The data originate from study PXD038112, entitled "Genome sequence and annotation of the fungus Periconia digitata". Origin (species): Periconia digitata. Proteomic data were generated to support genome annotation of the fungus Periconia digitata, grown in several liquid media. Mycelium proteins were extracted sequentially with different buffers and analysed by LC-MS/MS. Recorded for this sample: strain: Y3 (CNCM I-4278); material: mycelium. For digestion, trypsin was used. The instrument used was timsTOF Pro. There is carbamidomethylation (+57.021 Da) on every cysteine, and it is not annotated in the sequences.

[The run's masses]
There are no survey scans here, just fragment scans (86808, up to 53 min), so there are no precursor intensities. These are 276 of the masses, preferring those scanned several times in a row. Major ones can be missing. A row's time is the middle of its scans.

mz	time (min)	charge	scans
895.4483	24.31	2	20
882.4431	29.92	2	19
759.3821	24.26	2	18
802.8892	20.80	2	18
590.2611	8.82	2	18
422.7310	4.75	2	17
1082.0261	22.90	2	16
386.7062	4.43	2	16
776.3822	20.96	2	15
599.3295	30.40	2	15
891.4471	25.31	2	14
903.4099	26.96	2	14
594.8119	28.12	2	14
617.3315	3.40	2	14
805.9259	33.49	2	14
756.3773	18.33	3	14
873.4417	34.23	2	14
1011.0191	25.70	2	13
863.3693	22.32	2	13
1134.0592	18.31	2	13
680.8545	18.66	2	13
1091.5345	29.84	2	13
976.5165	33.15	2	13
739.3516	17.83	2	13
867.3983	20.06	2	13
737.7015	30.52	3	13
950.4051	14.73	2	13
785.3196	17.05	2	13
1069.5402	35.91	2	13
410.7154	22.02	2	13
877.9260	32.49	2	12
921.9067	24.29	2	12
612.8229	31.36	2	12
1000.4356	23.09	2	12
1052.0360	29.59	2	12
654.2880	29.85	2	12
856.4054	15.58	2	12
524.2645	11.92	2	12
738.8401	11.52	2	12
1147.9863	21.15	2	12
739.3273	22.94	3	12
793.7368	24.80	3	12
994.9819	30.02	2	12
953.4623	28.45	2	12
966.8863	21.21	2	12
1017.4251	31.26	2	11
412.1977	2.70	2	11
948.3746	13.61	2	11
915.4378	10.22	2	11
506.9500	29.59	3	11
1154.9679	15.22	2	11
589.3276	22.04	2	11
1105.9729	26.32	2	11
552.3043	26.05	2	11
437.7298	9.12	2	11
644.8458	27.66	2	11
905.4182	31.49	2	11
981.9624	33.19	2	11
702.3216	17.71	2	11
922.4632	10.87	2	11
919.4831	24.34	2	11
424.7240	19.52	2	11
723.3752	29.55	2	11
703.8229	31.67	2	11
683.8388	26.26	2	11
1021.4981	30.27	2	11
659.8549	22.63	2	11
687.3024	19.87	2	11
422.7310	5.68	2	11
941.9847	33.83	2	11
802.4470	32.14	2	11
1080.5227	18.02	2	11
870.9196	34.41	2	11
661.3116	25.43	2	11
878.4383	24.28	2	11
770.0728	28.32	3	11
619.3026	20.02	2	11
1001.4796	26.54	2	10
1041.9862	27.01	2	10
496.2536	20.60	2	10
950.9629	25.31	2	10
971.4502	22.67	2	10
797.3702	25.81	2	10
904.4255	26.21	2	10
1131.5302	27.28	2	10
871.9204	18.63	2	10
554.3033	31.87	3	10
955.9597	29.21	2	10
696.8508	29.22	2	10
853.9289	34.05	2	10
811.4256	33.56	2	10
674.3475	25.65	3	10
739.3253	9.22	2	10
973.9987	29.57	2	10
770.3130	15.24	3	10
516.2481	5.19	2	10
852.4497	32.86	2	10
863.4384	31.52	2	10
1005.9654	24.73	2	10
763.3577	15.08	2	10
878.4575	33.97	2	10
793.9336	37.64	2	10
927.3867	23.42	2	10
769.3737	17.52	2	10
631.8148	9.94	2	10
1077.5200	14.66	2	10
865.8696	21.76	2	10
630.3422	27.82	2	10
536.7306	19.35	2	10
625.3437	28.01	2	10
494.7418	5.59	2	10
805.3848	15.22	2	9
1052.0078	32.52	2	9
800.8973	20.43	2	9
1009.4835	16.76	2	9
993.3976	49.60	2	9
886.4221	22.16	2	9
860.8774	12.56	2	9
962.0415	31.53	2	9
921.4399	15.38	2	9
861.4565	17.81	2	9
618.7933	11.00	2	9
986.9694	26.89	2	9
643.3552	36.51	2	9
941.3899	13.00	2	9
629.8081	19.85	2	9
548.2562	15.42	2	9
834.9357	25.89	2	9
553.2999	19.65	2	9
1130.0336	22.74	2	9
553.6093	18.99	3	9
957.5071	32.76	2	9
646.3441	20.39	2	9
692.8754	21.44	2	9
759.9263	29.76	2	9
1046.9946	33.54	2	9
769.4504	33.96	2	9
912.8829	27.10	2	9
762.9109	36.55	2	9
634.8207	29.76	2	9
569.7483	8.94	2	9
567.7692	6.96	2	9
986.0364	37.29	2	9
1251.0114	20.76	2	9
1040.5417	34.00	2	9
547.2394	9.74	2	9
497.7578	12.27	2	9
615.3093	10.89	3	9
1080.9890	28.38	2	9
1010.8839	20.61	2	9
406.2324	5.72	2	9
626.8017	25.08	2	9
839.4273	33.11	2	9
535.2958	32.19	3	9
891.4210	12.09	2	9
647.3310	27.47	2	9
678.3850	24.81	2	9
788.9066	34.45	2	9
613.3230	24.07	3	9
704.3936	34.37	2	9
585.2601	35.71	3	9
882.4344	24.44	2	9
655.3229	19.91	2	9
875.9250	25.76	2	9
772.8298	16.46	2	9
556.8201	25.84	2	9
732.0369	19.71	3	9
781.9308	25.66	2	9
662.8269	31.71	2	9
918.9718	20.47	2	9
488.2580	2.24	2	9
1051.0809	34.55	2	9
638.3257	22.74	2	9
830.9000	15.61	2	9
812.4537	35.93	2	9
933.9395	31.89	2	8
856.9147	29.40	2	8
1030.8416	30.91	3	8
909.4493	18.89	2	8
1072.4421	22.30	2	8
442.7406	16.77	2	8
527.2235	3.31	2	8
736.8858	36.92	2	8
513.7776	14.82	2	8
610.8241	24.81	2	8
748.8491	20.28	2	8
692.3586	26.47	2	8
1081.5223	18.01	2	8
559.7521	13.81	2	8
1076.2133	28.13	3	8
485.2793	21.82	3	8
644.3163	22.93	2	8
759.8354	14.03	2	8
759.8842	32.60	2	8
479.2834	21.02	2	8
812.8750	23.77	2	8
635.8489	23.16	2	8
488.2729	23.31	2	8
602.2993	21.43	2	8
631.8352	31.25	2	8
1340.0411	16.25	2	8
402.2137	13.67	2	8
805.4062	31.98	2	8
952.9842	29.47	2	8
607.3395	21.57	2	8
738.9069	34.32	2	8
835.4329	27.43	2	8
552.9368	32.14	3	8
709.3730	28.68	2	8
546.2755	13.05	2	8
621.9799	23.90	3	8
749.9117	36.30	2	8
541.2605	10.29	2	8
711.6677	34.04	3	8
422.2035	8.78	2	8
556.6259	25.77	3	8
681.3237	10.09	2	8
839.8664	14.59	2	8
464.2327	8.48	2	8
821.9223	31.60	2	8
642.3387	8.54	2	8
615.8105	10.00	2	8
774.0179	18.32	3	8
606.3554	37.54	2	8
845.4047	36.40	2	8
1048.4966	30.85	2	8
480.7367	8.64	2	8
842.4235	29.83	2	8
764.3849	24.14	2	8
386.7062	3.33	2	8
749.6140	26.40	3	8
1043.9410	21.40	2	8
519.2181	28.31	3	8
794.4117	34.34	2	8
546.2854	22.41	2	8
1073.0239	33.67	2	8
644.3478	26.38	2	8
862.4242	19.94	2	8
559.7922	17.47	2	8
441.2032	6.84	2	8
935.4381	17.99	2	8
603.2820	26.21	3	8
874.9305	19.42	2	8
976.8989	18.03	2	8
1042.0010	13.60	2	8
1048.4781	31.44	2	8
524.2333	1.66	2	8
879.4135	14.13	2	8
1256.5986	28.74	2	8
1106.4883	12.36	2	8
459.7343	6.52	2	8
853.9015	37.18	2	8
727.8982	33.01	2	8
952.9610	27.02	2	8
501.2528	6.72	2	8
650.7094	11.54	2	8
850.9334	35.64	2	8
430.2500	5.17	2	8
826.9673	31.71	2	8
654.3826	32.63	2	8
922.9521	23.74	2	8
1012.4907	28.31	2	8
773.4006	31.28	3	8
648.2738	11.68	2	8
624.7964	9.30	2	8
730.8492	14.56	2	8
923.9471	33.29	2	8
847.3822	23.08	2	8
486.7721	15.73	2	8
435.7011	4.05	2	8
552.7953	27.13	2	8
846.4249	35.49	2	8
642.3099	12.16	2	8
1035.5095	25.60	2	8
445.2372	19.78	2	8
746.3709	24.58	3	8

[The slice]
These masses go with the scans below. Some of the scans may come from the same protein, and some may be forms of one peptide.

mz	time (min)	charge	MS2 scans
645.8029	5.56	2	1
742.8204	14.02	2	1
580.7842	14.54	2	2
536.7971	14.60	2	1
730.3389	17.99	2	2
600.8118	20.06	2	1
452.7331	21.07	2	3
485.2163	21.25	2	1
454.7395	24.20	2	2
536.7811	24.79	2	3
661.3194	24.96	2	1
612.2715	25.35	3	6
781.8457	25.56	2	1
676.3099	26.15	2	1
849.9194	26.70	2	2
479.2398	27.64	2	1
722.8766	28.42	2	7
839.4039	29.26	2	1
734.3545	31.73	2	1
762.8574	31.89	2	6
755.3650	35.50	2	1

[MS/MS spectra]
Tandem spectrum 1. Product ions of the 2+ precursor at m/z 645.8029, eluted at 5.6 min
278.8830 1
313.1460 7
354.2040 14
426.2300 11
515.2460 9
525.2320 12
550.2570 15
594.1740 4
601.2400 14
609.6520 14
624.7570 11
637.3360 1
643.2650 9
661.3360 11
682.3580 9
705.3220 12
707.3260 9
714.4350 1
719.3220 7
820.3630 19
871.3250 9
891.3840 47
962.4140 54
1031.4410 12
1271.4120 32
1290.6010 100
Best hit: ASGLAADGNSGAGSR, probability 90%
Peaks accounted for: 1290.6010: precursor, 962.4140: y11, 891.3840: y10, 820.3630: y9, 705.3220: y8

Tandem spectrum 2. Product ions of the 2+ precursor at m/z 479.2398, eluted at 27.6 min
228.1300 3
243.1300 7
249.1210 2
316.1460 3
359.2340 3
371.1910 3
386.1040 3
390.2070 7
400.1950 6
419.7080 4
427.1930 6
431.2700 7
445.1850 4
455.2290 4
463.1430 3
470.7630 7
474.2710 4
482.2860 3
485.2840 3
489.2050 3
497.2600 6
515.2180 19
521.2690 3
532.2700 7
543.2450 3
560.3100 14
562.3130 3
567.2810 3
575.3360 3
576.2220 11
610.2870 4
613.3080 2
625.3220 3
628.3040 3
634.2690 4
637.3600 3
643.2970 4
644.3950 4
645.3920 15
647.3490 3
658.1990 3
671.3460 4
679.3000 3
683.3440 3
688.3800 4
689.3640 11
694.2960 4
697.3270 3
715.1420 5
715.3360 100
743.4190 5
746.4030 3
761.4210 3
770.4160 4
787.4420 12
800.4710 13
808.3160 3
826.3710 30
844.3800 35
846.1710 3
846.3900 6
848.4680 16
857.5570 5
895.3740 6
Best hit: IESLDMLH, probability 99%
Peaks accounted for: 715.3360: y6, 844.3800: y7, 826.3710: y7-H2O, 515.2180: y4, 243.1300: b2, 400.1950: y3, 445.1850: ESLD internal, 610.2870: y5-H2O, 316.1460: SLD internal, 697.3270: y6-H2O, 628.3040: y5

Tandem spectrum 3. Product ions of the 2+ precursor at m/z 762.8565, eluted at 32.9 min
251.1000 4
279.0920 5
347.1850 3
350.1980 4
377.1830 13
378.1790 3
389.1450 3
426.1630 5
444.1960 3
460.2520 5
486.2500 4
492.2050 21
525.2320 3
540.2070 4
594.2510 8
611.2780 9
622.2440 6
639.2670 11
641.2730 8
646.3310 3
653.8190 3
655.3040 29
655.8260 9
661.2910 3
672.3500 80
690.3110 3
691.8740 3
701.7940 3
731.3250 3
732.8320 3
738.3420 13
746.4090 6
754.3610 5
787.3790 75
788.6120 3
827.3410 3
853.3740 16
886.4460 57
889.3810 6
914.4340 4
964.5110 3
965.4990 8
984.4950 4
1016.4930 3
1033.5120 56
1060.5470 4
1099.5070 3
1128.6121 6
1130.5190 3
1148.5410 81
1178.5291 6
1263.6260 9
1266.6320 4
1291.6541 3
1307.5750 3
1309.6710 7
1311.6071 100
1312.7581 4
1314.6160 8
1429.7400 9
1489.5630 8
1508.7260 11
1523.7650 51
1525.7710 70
Best hit: NVYDFVDPDIEAK, probability 99%
Peaks accounted for: 1311.6071: y11, 1148.5410: y10, 672.3500: y6, 787.3790: y7, 886.4460: y8, 1033.5120: y9, 492.2050: b4, 853.3740: b7, 738.3420: b6, 377.1830: b3, 639.2670: b5, 611.2780: a5, 1178.5291: b10, 622.2440: b5-NH3, 426.1630: YDF internal, 525.2320: VYDF internal, 1016.4930: y9-NH3, 347.1850: y3, 1130.5190: y10-H2O, 1307.5750: b11

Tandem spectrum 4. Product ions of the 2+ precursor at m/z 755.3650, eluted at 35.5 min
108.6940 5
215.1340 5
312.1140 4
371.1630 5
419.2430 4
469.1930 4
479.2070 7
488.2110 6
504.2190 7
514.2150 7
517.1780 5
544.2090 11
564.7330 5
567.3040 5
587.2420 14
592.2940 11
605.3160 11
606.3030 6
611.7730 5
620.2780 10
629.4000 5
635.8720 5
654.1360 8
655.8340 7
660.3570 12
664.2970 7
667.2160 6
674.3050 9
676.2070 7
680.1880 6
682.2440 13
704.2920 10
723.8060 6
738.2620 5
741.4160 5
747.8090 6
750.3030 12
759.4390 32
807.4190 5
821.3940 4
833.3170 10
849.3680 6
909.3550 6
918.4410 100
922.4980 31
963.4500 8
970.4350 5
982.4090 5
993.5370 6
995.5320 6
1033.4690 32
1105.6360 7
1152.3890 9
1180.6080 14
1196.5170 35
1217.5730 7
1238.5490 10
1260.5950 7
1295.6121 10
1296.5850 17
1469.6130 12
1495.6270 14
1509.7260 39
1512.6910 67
Best hit: TIVYDPTDPFWR, probability 99%
Peaks accounted for: 918.4410: y7, 1509.7260: precursor, 1033.4690: y8, 592.2940: b5, 605.3160: y4, 821.3940: y6

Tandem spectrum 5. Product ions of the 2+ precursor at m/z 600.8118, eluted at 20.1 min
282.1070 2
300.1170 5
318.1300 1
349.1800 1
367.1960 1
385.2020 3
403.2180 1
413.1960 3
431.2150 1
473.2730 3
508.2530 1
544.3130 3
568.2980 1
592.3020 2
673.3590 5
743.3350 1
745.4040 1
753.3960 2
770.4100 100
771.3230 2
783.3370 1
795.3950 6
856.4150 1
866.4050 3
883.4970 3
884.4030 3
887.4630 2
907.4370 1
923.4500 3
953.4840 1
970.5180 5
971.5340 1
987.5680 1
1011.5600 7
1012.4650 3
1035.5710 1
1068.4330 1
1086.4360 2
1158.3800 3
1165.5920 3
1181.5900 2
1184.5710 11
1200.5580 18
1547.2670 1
Best hit: ETSIPEAALNR, probability 99%
Peaks accounted for: 770.4100: y7, 300.1170: b3-H2O, 970.5180: y9, 673.3590: y6, 413.1960: b4-H2O, 473.2730: y4, 883.4970: y8, 544.3130: y5, 753.3960: y7-NH3, 592.3020: precursor-NH3^2+, 953.4840: y9-NH3, 403.2180: a4, 431.2150: b4, 318.1300: b3

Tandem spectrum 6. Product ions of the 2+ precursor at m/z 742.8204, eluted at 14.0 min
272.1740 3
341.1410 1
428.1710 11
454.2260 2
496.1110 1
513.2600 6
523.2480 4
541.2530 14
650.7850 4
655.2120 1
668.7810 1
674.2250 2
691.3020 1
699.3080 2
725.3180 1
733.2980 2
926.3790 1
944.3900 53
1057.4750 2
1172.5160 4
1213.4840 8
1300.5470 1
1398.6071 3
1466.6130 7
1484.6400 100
Best hit: SPQDIPSEEDDPR, probability 99%
Peaks accounted for: 1484.6400: precursor, 944.3900: y8, 541.2530: b5, 428.1710: b4, 1213.4840: b11, 650.7850: y11^2+, 523.2480: b5-H2O, 1172.5160: y10, 272.1740: y2, 699.3080: y12^2+, 1057.4750: y9, 454.2260: PQDI internal, 926.3790: y8-H2O, 341.1410: PQD internal, 1300.5470: y11

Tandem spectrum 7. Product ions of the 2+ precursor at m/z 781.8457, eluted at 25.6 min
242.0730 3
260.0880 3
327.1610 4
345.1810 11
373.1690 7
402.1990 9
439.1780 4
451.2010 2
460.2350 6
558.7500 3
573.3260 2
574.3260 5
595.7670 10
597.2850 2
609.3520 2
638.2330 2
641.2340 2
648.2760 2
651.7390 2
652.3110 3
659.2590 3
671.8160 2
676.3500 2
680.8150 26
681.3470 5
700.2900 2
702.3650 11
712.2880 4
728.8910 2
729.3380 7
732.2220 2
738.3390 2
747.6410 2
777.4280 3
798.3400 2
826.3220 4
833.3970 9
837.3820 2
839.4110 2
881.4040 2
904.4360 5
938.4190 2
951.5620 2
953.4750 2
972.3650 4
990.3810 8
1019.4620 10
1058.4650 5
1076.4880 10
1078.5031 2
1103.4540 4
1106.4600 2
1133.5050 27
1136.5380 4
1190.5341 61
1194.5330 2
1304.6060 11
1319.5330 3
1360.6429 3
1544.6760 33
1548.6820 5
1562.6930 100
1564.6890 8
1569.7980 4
Best hit: SDGLGGGDAMEIDTPK, probability 99%
Peaks accounted for: 1562.6930: precursor, 1190.5341: y12, 1133.5050: y11, 680.8150: y14^2+, 702.3650: y6, 1019.4620: y9, 1076.4880: y10, 595.7670: y12^2+, 833.3970: y7, 990.3810: b11, 729.3380: y15-H2O^2+, 373.1690: b4, 460.2350: y4, 904.4360: y8, 1058.4650: y10-H2O, 712.2880: b9-H2O, 972.3650: b11-H2O, 1103.4540: b12, 260.0880: b3, 1319.5330: b14, 558.7500: y11-NH3^2+, 242.0730: b3-H2O, 652.3110: y13^2+, 659.2590: b8, 1360.6429: y14, 738.3390: y15^2+, 671.8160: y14-H2O^2+, 573.3260: y5

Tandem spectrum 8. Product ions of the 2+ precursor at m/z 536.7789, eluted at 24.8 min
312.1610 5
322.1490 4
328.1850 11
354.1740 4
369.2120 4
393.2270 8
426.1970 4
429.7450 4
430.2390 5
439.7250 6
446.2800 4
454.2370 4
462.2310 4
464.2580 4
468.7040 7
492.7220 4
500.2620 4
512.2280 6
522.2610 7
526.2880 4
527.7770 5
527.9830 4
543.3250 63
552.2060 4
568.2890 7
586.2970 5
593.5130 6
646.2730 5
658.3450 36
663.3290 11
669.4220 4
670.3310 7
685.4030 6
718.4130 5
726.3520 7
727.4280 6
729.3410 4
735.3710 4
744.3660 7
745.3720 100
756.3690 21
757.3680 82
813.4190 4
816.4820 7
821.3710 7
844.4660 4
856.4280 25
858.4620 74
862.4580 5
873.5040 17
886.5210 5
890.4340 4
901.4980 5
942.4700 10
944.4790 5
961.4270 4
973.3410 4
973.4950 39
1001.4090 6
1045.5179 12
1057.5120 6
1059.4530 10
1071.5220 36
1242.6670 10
Best hit: VDLSDPTGLR, probability 99%
Peaks accounted for: 745.3720: y7, 858.4620: y8, 543.3250: y5, 973.4950: y9, 658.3450: y6, 328.1850: b3, 512.2280: b5-H2O, 527.7770: precursor-H2O^2+, 429.7450: y8^2+, 369.2120: PTGL internal, 446.2800: y4, 526.2880: y5-NH3

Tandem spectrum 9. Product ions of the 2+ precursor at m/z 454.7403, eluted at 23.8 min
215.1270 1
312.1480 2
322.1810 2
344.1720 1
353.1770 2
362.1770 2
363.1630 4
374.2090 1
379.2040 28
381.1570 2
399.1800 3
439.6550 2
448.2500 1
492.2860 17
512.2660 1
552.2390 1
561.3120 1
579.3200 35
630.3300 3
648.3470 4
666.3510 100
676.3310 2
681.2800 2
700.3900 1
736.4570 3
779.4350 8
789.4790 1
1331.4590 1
Best hit: ELSSLGFR, probability 99%
Peaks accounted for: 666.3510: y6, 579.3200: y5, 379.2040: y3, 492.2860: y4, 779.4350: y7, 648.3470: y6-H2O, 399.1800: b4-H2O, 312.1480: b3-H2O, 322.1810: y2, 362.1770: y3-NH3, 561.3120: y5-H2O, 512.2660: b5-H2O

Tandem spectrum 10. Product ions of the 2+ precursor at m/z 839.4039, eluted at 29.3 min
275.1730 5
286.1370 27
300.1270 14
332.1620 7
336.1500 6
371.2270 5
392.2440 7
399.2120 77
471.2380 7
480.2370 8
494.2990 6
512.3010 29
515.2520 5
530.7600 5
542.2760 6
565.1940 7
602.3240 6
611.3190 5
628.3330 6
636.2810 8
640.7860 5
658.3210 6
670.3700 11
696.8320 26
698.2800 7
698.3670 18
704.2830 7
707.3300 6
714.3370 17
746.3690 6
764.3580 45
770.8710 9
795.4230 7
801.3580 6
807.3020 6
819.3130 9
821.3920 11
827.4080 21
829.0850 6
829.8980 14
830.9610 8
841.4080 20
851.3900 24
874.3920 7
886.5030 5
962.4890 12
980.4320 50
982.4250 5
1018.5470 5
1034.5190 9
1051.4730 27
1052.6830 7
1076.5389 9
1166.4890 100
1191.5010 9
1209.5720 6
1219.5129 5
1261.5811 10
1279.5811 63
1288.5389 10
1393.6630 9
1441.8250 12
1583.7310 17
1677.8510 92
Best hit: DAVIIDAESGDMAAATK, probability 99%
Peaks accounted for: 1166.4890: y12, 1279.5811: y13, 980.4320: y10, 764.3580: y8, 512.3010: b5, 1051.4730: y11, 286.1370: b3, 696.8320: y14^2+, 851.3900: y9, 827.4080: b8, 698.3670: b7, 670.3700: a7, 1288.5389: b13, 1261.5811: y13-H2O, 746.3690: y15^2+, 494.2990: b5-H2O, 707.3300: y7

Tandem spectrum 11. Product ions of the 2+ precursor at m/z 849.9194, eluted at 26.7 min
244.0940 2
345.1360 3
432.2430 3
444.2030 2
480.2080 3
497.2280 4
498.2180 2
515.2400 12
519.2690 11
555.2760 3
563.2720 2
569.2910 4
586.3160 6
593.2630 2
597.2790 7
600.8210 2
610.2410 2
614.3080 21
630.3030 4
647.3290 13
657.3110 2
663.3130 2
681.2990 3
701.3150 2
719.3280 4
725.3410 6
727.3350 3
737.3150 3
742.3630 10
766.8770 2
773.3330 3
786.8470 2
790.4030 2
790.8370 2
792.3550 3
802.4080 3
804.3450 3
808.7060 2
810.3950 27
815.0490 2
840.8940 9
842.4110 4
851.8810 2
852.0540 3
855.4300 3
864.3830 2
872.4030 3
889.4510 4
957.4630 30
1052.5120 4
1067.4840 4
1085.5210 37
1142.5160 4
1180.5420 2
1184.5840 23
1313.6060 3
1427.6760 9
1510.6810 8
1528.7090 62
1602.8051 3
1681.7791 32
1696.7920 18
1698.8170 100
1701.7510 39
Best hit: AVTNEVQFYQSGDLK, probability 99%
Peaks accounted for: 1698.8170: precursor, 1528.7090: y13, 1085.5210: y9, 957.4630: y8, 810.3950: y7, 1184.5840: y10, 614.3080: b6, 647.3290: y6, 515.2400: b5, 519.2690: y5, 742.3630: b7, 840.8940: precursor-H2O^2+, 1427.6760: y12, 1510.6810: y13-H2O, 597.2790: b6-NH3, 725.3410: b7-NH3, 586.3160: a6, 497.2280: b5-H2O, 1052.5120: b9, 889.4510: b8, 1067.4840: y9-H2O, 630.3030: y6-NH3, 345.1360: TNE internal, 432.2430: y4, 872.4030: b8-NH3, 1313.6060: y11, 1180.5420: b10, 444.2030: VTNE internal, 498.2180: b5-NH3, 657.3110: y11^2+

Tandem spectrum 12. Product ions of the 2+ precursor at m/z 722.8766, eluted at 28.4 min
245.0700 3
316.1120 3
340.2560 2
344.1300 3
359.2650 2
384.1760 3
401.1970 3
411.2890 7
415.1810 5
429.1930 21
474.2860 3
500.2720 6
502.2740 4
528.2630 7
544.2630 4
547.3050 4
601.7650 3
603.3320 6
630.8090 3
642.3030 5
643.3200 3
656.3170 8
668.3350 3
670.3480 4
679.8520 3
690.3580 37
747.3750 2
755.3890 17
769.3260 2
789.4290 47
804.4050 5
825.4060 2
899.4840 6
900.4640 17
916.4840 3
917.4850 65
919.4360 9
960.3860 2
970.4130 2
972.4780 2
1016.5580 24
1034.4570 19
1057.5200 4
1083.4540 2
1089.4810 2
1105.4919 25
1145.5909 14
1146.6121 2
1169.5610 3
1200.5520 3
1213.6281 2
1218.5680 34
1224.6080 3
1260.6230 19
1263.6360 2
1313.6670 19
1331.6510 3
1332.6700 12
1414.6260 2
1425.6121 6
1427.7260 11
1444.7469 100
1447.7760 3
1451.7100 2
Best hit: LADEVQVSEDLVK, probability 99%
Peaks accounted for: 1444.7469: precursor, 917.4850: y8, 789.4290: y7, 690.3580: y6, 1016.5580: y9, 429.1930: b4, 1260.6230: y11, 1313.6670: y12-H2O, 755.3890: b7, 900.4640: y8-NH3, 1145.5909: y10, 656.3170: b6, 528.2630: b5, 500.2720: y9-NH3^2+, 603.3320: y5, 899.4840: y8-H2O, 415.1810: ADEV internal, 401.1970: a4, 316.1120: ADE internal, 1331.6510: y12, 630.8090: y11^2+, 474.2860: y4, 825.4060: b8-NH3, 359.2650: y3

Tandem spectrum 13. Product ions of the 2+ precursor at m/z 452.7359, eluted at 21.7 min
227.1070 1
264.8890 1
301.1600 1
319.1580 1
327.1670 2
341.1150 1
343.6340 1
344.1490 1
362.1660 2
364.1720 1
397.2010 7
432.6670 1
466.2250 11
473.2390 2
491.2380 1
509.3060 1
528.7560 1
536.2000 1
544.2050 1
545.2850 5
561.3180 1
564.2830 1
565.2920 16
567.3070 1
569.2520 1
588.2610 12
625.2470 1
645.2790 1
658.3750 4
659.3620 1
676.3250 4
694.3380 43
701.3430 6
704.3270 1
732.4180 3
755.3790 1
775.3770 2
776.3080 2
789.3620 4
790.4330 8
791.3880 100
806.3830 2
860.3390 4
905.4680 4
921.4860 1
Best hit: IPEVFDGK, probability 99%
Peaks accounted for: 791.3880: y7, 694.3380: y6, 565.2920: y5, 588.2610: PEVFD internal, 466.2250: y4, 701.3430: b6, 676.3250: y6-H2O, 362.1660: VFD internal, 319.1580: y3, 645.2790: PEVFDG internal

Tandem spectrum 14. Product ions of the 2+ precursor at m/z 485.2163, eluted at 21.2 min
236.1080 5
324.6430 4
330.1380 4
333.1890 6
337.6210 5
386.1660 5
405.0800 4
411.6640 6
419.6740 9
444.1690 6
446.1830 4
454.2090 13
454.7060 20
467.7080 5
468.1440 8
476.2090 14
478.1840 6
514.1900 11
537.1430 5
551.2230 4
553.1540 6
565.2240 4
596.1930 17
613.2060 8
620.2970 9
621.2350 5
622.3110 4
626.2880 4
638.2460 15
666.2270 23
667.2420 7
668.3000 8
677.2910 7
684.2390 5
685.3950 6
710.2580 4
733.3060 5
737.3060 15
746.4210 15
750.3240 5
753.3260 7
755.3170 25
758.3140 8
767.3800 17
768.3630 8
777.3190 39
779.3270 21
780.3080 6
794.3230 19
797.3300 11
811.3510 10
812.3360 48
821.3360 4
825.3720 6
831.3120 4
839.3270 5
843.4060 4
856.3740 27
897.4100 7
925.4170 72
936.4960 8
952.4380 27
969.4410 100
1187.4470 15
Best hit: no confident match

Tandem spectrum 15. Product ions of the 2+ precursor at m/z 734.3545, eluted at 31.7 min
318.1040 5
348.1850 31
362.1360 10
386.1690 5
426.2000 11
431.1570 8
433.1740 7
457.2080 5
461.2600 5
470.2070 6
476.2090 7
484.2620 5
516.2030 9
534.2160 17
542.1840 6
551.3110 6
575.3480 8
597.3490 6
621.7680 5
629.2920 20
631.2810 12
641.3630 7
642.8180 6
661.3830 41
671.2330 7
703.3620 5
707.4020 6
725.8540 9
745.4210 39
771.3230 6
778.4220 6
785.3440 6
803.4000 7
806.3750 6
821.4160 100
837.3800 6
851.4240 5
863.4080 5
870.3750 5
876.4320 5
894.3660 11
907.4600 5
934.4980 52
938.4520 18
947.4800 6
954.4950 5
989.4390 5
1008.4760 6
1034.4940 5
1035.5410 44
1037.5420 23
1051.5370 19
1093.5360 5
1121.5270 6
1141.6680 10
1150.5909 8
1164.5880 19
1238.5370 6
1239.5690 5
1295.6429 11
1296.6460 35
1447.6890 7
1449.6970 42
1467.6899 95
Best hit: EGMVLSNITFNDK, probability 70%
Peaks accounted for: 1051.5370: y9, 938.4520: y8, 725.8540: precursor-NH3^2+, 1150.5909: y10, 851.4240: y7

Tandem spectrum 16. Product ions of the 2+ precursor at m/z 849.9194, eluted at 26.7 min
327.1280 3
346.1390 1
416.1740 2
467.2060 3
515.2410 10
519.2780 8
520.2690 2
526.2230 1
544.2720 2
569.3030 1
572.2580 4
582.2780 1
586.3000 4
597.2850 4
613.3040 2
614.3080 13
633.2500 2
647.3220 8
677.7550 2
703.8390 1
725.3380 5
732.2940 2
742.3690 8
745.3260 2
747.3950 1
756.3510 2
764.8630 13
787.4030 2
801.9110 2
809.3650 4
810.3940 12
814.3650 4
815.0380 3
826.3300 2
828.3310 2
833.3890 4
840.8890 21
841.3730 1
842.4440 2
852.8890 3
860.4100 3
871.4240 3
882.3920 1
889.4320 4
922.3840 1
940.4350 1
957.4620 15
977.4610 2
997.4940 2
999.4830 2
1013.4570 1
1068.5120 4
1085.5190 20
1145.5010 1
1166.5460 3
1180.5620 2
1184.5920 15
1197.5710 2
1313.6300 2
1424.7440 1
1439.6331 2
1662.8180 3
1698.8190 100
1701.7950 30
The same precursor as scan 11 and at about the same time. The peaks in common include scan 11's b8, b10, y5, y7, y8, y9, y10 and y11.
Best hit: AVTNEVQFYQSGDLK, probability 99%
Peaks accounted for: 1698.8190: precursor, 1085.5190: y9, 957.4620: y8, 1184.5920: y10, 764.8630: y13^2+, 614.3080: b6, 810.3940: y7, 515.2410: b5, 742.3690: b7, 519.2780: y5, 725.3380: b7-NH3, 597.2850: b6-NH3, 889.4320: b8, 871.4240: b8-H2O, 1313.6300: y11, 1180.5620: b10, 756.3510: y13-NH3^2+, 1439.6331: b13, 940.4350: y8-NH3, 526.2230: FYQS internal

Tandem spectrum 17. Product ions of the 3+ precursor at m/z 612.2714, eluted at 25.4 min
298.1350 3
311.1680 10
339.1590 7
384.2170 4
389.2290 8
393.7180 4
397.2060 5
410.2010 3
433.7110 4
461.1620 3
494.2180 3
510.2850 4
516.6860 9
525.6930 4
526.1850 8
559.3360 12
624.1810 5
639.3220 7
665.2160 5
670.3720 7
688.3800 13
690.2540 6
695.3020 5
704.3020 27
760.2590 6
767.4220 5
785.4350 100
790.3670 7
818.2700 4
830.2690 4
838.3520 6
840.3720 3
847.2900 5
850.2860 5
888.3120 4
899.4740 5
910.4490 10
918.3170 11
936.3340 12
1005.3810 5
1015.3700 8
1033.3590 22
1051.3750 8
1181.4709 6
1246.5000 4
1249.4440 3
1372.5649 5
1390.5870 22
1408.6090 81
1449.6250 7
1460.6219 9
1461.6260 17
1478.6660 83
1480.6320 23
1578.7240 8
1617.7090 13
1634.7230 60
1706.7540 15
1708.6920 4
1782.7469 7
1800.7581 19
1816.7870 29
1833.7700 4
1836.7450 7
Best hit: none found

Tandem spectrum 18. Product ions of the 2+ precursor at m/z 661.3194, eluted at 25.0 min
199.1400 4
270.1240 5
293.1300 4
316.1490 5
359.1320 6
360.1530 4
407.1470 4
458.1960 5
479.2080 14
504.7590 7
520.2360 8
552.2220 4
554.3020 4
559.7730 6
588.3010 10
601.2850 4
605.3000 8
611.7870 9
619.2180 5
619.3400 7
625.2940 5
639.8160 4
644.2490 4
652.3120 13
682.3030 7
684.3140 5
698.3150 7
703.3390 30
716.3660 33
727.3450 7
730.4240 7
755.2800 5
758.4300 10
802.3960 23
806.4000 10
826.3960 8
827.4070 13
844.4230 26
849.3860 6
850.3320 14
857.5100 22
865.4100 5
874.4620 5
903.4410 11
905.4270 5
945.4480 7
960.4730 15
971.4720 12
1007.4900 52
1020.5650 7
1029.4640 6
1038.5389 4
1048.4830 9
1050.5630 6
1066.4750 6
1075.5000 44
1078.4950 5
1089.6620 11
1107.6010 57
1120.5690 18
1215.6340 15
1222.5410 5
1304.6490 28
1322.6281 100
Best hit: VFDGTVDLNEGR, probability 99%
Peaks accounted for: 1075.5000: y10, 703.3390: y6, 802.3960: y7, 960.4730: y9, 652.3120: precursor-H2O^2+, 903.4410: y8, 588.3010: y5, 611.7870: y11^2+, 520.2360: b5, 1222.5410: y11, 458.1960: y4-NH3, 316.1490: TVD internal, 601.2850: b6-H2O

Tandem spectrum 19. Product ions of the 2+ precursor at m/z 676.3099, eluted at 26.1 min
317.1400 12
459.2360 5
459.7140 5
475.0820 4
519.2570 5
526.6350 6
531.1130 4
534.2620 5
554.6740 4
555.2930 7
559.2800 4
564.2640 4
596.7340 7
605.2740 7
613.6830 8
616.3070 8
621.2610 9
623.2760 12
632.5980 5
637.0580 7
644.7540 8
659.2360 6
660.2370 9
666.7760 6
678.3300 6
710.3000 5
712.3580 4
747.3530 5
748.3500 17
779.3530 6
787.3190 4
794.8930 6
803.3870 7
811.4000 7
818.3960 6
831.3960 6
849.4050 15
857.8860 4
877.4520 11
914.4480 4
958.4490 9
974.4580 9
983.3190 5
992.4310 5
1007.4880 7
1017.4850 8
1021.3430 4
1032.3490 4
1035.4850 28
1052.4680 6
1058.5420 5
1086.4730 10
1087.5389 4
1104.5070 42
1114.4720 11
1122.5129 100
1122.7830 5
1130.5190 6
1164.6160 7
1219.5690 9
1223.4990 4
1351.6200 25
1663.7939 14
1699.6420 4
Best hit: EGPIHDVTWSPN, probability 99%
Peaks accounted for: 1122.5129: b10, 1104.5070: b10-H2O, 1035.4850: b9, 1351.6200: precursor, 748.3500: b7, 849.4050: b8, 317.1400: y3, 1219.5690: b11, 1017.4850: b9-H2O, 1007.4880: a9, 831.3960: b8-H2O, 534.2620: b5

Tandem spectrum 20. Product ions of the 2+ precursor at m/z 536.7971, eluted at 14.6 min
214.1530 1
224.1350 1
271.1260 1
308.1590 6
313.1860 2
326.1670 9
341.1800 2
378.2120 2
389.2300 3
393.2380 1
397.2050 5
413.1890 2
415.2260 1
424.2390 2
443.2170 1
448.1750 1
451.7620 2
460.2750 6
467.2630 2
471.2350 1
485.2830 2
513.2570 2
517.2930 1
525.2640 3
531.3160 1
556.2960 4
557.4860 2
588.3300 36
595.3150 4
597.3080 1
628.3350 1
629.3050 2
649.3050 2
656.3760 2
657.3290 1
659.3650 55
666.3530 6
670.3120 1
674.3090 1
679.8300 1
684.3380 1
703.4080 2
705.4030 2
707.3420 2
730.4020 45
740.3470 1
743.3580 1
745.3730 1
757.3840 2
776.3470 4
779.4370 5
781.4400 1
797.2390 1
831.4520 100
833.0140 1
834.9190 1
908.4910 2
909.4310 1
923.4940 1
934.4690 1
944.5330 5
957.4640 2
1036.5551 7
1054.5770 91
Best hit: QITAAGAALEK, probability 99%
Peaks accounted for: 831.4520: y9, 659.3650: y7, 730.4020: y8, 588.3300: y6, 326.1670: b3-NH3, 666.3530: b8-H2O, 460.2750: y4, 944.5330: y10, 779.4370: b9-H2O, 397.2050: b4-NH3, 595.3150: b7-H2O, 525.2640: b6-NH3, 389.2300: y3, 467.2630: b5-H2O, 313.1860: GAAL internal, 214.1530: a2, 224.1350: b2-H2O, 531.3160: y5

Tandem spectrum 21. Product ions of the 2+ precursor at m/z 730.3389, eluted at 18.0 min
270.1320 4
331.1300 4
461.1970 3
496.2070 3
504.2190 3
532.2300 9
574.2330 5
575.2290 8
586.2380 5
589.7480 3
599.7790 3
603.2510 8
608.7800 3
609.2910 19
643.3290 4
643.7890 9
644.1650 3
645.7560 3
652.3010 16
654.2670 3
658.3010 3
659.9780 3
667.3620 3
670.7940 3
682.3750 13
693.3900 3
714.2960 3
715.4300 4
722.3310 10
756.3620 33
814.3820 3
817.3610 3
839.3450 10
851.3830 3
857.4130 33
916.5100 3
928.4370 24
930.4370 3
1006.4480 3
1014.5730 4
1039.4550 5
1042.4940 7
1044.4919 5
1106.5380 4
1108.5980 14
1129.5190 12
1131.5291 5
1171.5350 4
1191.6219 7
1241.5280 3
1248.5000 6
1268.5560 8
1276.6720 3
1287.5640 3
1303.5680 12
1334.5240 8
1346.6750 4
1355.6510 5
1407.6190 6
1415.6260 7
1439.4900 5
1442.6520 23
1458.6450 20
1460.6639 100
Best hit: GVSSSNATFSNGFGK, probability 99%
Peaks accounted for: 756.3620: y7, 857.4130: y8, 928.4370: y9, 609.2910: y6, 652.3010: y13^2+, 1129.5190: y11, 1303.5680: y13, 643.7890: y13-NH3^2+, 532.2300: b6, 1042.4940: y10, 586.2380: b7-NH3, 608.7800: y12^2+, 851.3830: b9, 599.7790: y12-H2O^2+

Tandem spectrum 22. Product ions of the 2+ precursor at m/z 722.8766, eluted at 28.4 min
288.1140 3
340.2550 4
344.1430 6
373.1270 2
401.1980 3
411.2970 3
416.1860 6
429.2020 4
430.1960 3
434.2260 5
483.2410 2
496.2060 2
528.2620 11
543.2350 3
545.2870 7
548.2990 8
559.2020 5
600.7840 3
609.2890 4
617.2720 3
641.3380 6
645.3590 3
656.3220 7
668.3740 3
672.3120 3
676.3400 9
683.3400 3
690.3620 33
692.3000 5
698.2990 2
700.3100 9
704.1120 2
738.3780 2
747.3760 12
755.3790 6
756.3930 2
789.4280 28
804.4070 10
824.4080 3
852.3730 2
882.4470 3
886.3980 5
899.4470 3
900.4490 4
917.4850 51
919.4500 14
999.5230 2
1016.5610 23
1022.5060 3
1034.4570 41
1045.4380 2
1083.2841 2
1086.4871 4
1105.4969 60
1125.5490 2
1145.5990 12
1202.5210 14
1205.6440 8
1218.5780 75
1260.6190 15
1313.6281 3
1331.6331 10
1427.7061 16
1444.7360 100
Same precursor as scan 12 and at about the same time. Shared peaks include that scan's b6, b7, y6, y7, y8, y9, y10 and y11.
Best hit: LADEVQVSEDLVK, probability 99%
Peaks accounted for: 1444.7360: precursor, 917.4850: y8, 690.3620: y6, 789.4280: y7, 1016.5610: y9, 1260.6190: y11, 1145.5990: y10, 528.2620: b5, 656.3220: b6, 755.3790: b7, 344.1430: DEV internal, 900.4490: y8-NH3, 429.2020: b4, 1086.4871: b10, 401.1980: a4, 824.4080: b8-H2O, 999.5230: y9-NH3

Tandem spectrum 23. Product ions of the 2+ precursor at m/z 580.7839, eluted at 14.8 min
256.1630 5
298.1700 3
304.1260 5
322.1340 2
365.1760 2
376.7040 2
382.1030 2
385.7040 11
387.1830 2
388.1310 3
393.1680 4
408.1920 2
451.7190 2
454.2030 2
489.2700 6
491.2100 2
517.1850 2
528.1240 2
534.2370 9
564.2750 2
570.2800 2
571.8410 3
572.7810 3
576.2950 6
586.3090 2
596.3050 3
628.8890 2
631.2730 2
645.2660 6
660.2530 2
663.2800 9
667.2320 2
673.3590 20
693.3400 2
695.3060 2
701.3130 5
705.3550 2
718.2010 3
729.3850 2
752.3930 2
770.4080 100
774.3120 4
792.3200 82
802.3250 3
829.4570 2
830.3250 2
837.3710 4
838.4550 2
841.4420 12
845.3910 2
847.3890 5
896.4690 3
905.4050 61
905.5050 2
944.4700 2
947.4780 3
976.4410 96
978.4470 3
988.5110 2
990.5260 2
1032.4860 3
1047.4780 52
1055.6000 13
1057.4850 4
Best hit: LAALEEEEEK, probability 99%
Peaks accounted for: 976.4410: y8, 792.3200: y6, 905.4050: y7, 1047.4780: y9, 534.2370: y4, 663.2800: y5, 645.2660: y5-H2O, 256.1630: b3, 774.3120: y6-H2O, 388.1310: EEE internal, 387.1830: y3-H2O

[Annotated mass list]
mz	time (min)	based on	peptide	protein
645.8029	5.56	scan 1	ASGLAADGNSGAGSR	Eukaryotic translation initiation factor 2A (A0A9W4XV72)
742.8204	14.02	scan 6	SPQDIPSEEDDPR	WD40 repeat-like protein (A0A9W4UJY9)
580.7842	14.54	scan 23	LAALEEEEEK	Nucleolar GTP-binding protein 1 (A0A9W4UMX9)
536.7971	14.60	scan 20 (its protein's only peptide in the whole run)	QITAAGAALEK	Hpc2-related domain-containing protein (A0A9W4UM56) (rests on one peptide)
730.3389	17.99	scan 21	GVSSSNATFSNGFGK	Eukaryotic translation initiation factor 2A (A0A9W4XV72)
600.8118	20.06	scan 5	ETSIPEAALNR	Nucleolar GTP-binding protein 1 (A0A9W4UMX9)
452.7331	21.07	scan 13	IPEVFDGK	Nucleolar GTP-binding protein 1 (A0A9W4UMX9)
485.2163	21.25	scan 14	unknown	-
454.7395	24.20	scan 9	ELSSLGFR	Eukaryotic translation initiation factor 2A (A0A9W4XV72)
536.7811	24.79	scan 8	VDLSDPTGLR	non-specific serine/threonine protein kinase (A0A9W4UDW3)
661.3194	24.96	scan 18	VFDGTVDLNEGR	Amine oxidase (A0A9W4UE54)
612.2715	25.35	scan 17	unknown	-
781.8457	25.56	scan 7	SDGLGGGDAMEIDTPK	Nucleolar GTP-binding protein 1 (A0A9W4UMX9)
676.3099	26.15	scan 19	EGPIHDVTWSPN	Eukaryotic translation initiation factor 2A (A0A9W4XV72)
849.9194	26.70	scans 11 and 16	AVTNEVQFYQSGDLK	Eukaryotic translation initiation factor 2A (A0A9W4XV72)
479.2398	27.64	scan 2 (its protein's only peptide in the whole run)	IESLDMLH	HTH CENPB-type domain-containing protein (A0A9W4XU83) (rests on one peptide)
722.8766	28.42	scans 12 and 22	LADEVQVSEDLVK	non-specific serine/threonine protein kinase (A0A9W4UDW3)
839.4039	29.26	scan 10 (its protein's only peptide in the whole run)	DAVIIDAESGDMAAATK	FAD-binding PCMH-type domain-containing protein (A0A9W4U3V6) (rests on one peptide)
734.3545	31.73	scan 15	EGMVLSNITFNDK (uncertain)	Amine oxidase (A0A9W4UE54), if the peptide is right
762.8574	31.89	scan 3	NVYDFVDPDIEAK	Nucleolar GTP-binding protein 1 (A0A9W4UMX9)
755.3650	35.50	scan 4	TIVYDPTDPFWR	WD40 repeat-like protein (A0A9W4UJY9)

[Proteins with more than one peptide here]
- Scans 1, 9, 11, 16, 19 and 21: 5 peptides of Eukaryotic translation initiation factor 2A (PDIGIT_LOCUS12082, A0A9W4XV72). These scans cover residues 148-162, 273-284, 480-494, 554-568 and 715-722 of its 723 residues.
- Scans 3, 5, 7, 13 and 23: 5 peptides of Nucleolar GTP-binding protein 1 (PDIGIT_LOCUS10277, A0A9W4UMX9). These scans cover residues 419-429, 476-506 and 601-616 of its 692 residues.
- Scans 4 and 6: 2 peptides of WD40 repeat-like protein (PDIGIT_LOCUS8707, A0A9W4UJY9). These scans cover residues 6-30 of its 671 residues.
- Scans 8, 12 and 22: 2 peptides of non-specific serine/threonine protein kinase (PDIGIT_LOCUS7234, A0A9W4UDW3). These scans cover residues 693-702 and 826-838 of its 885 residues.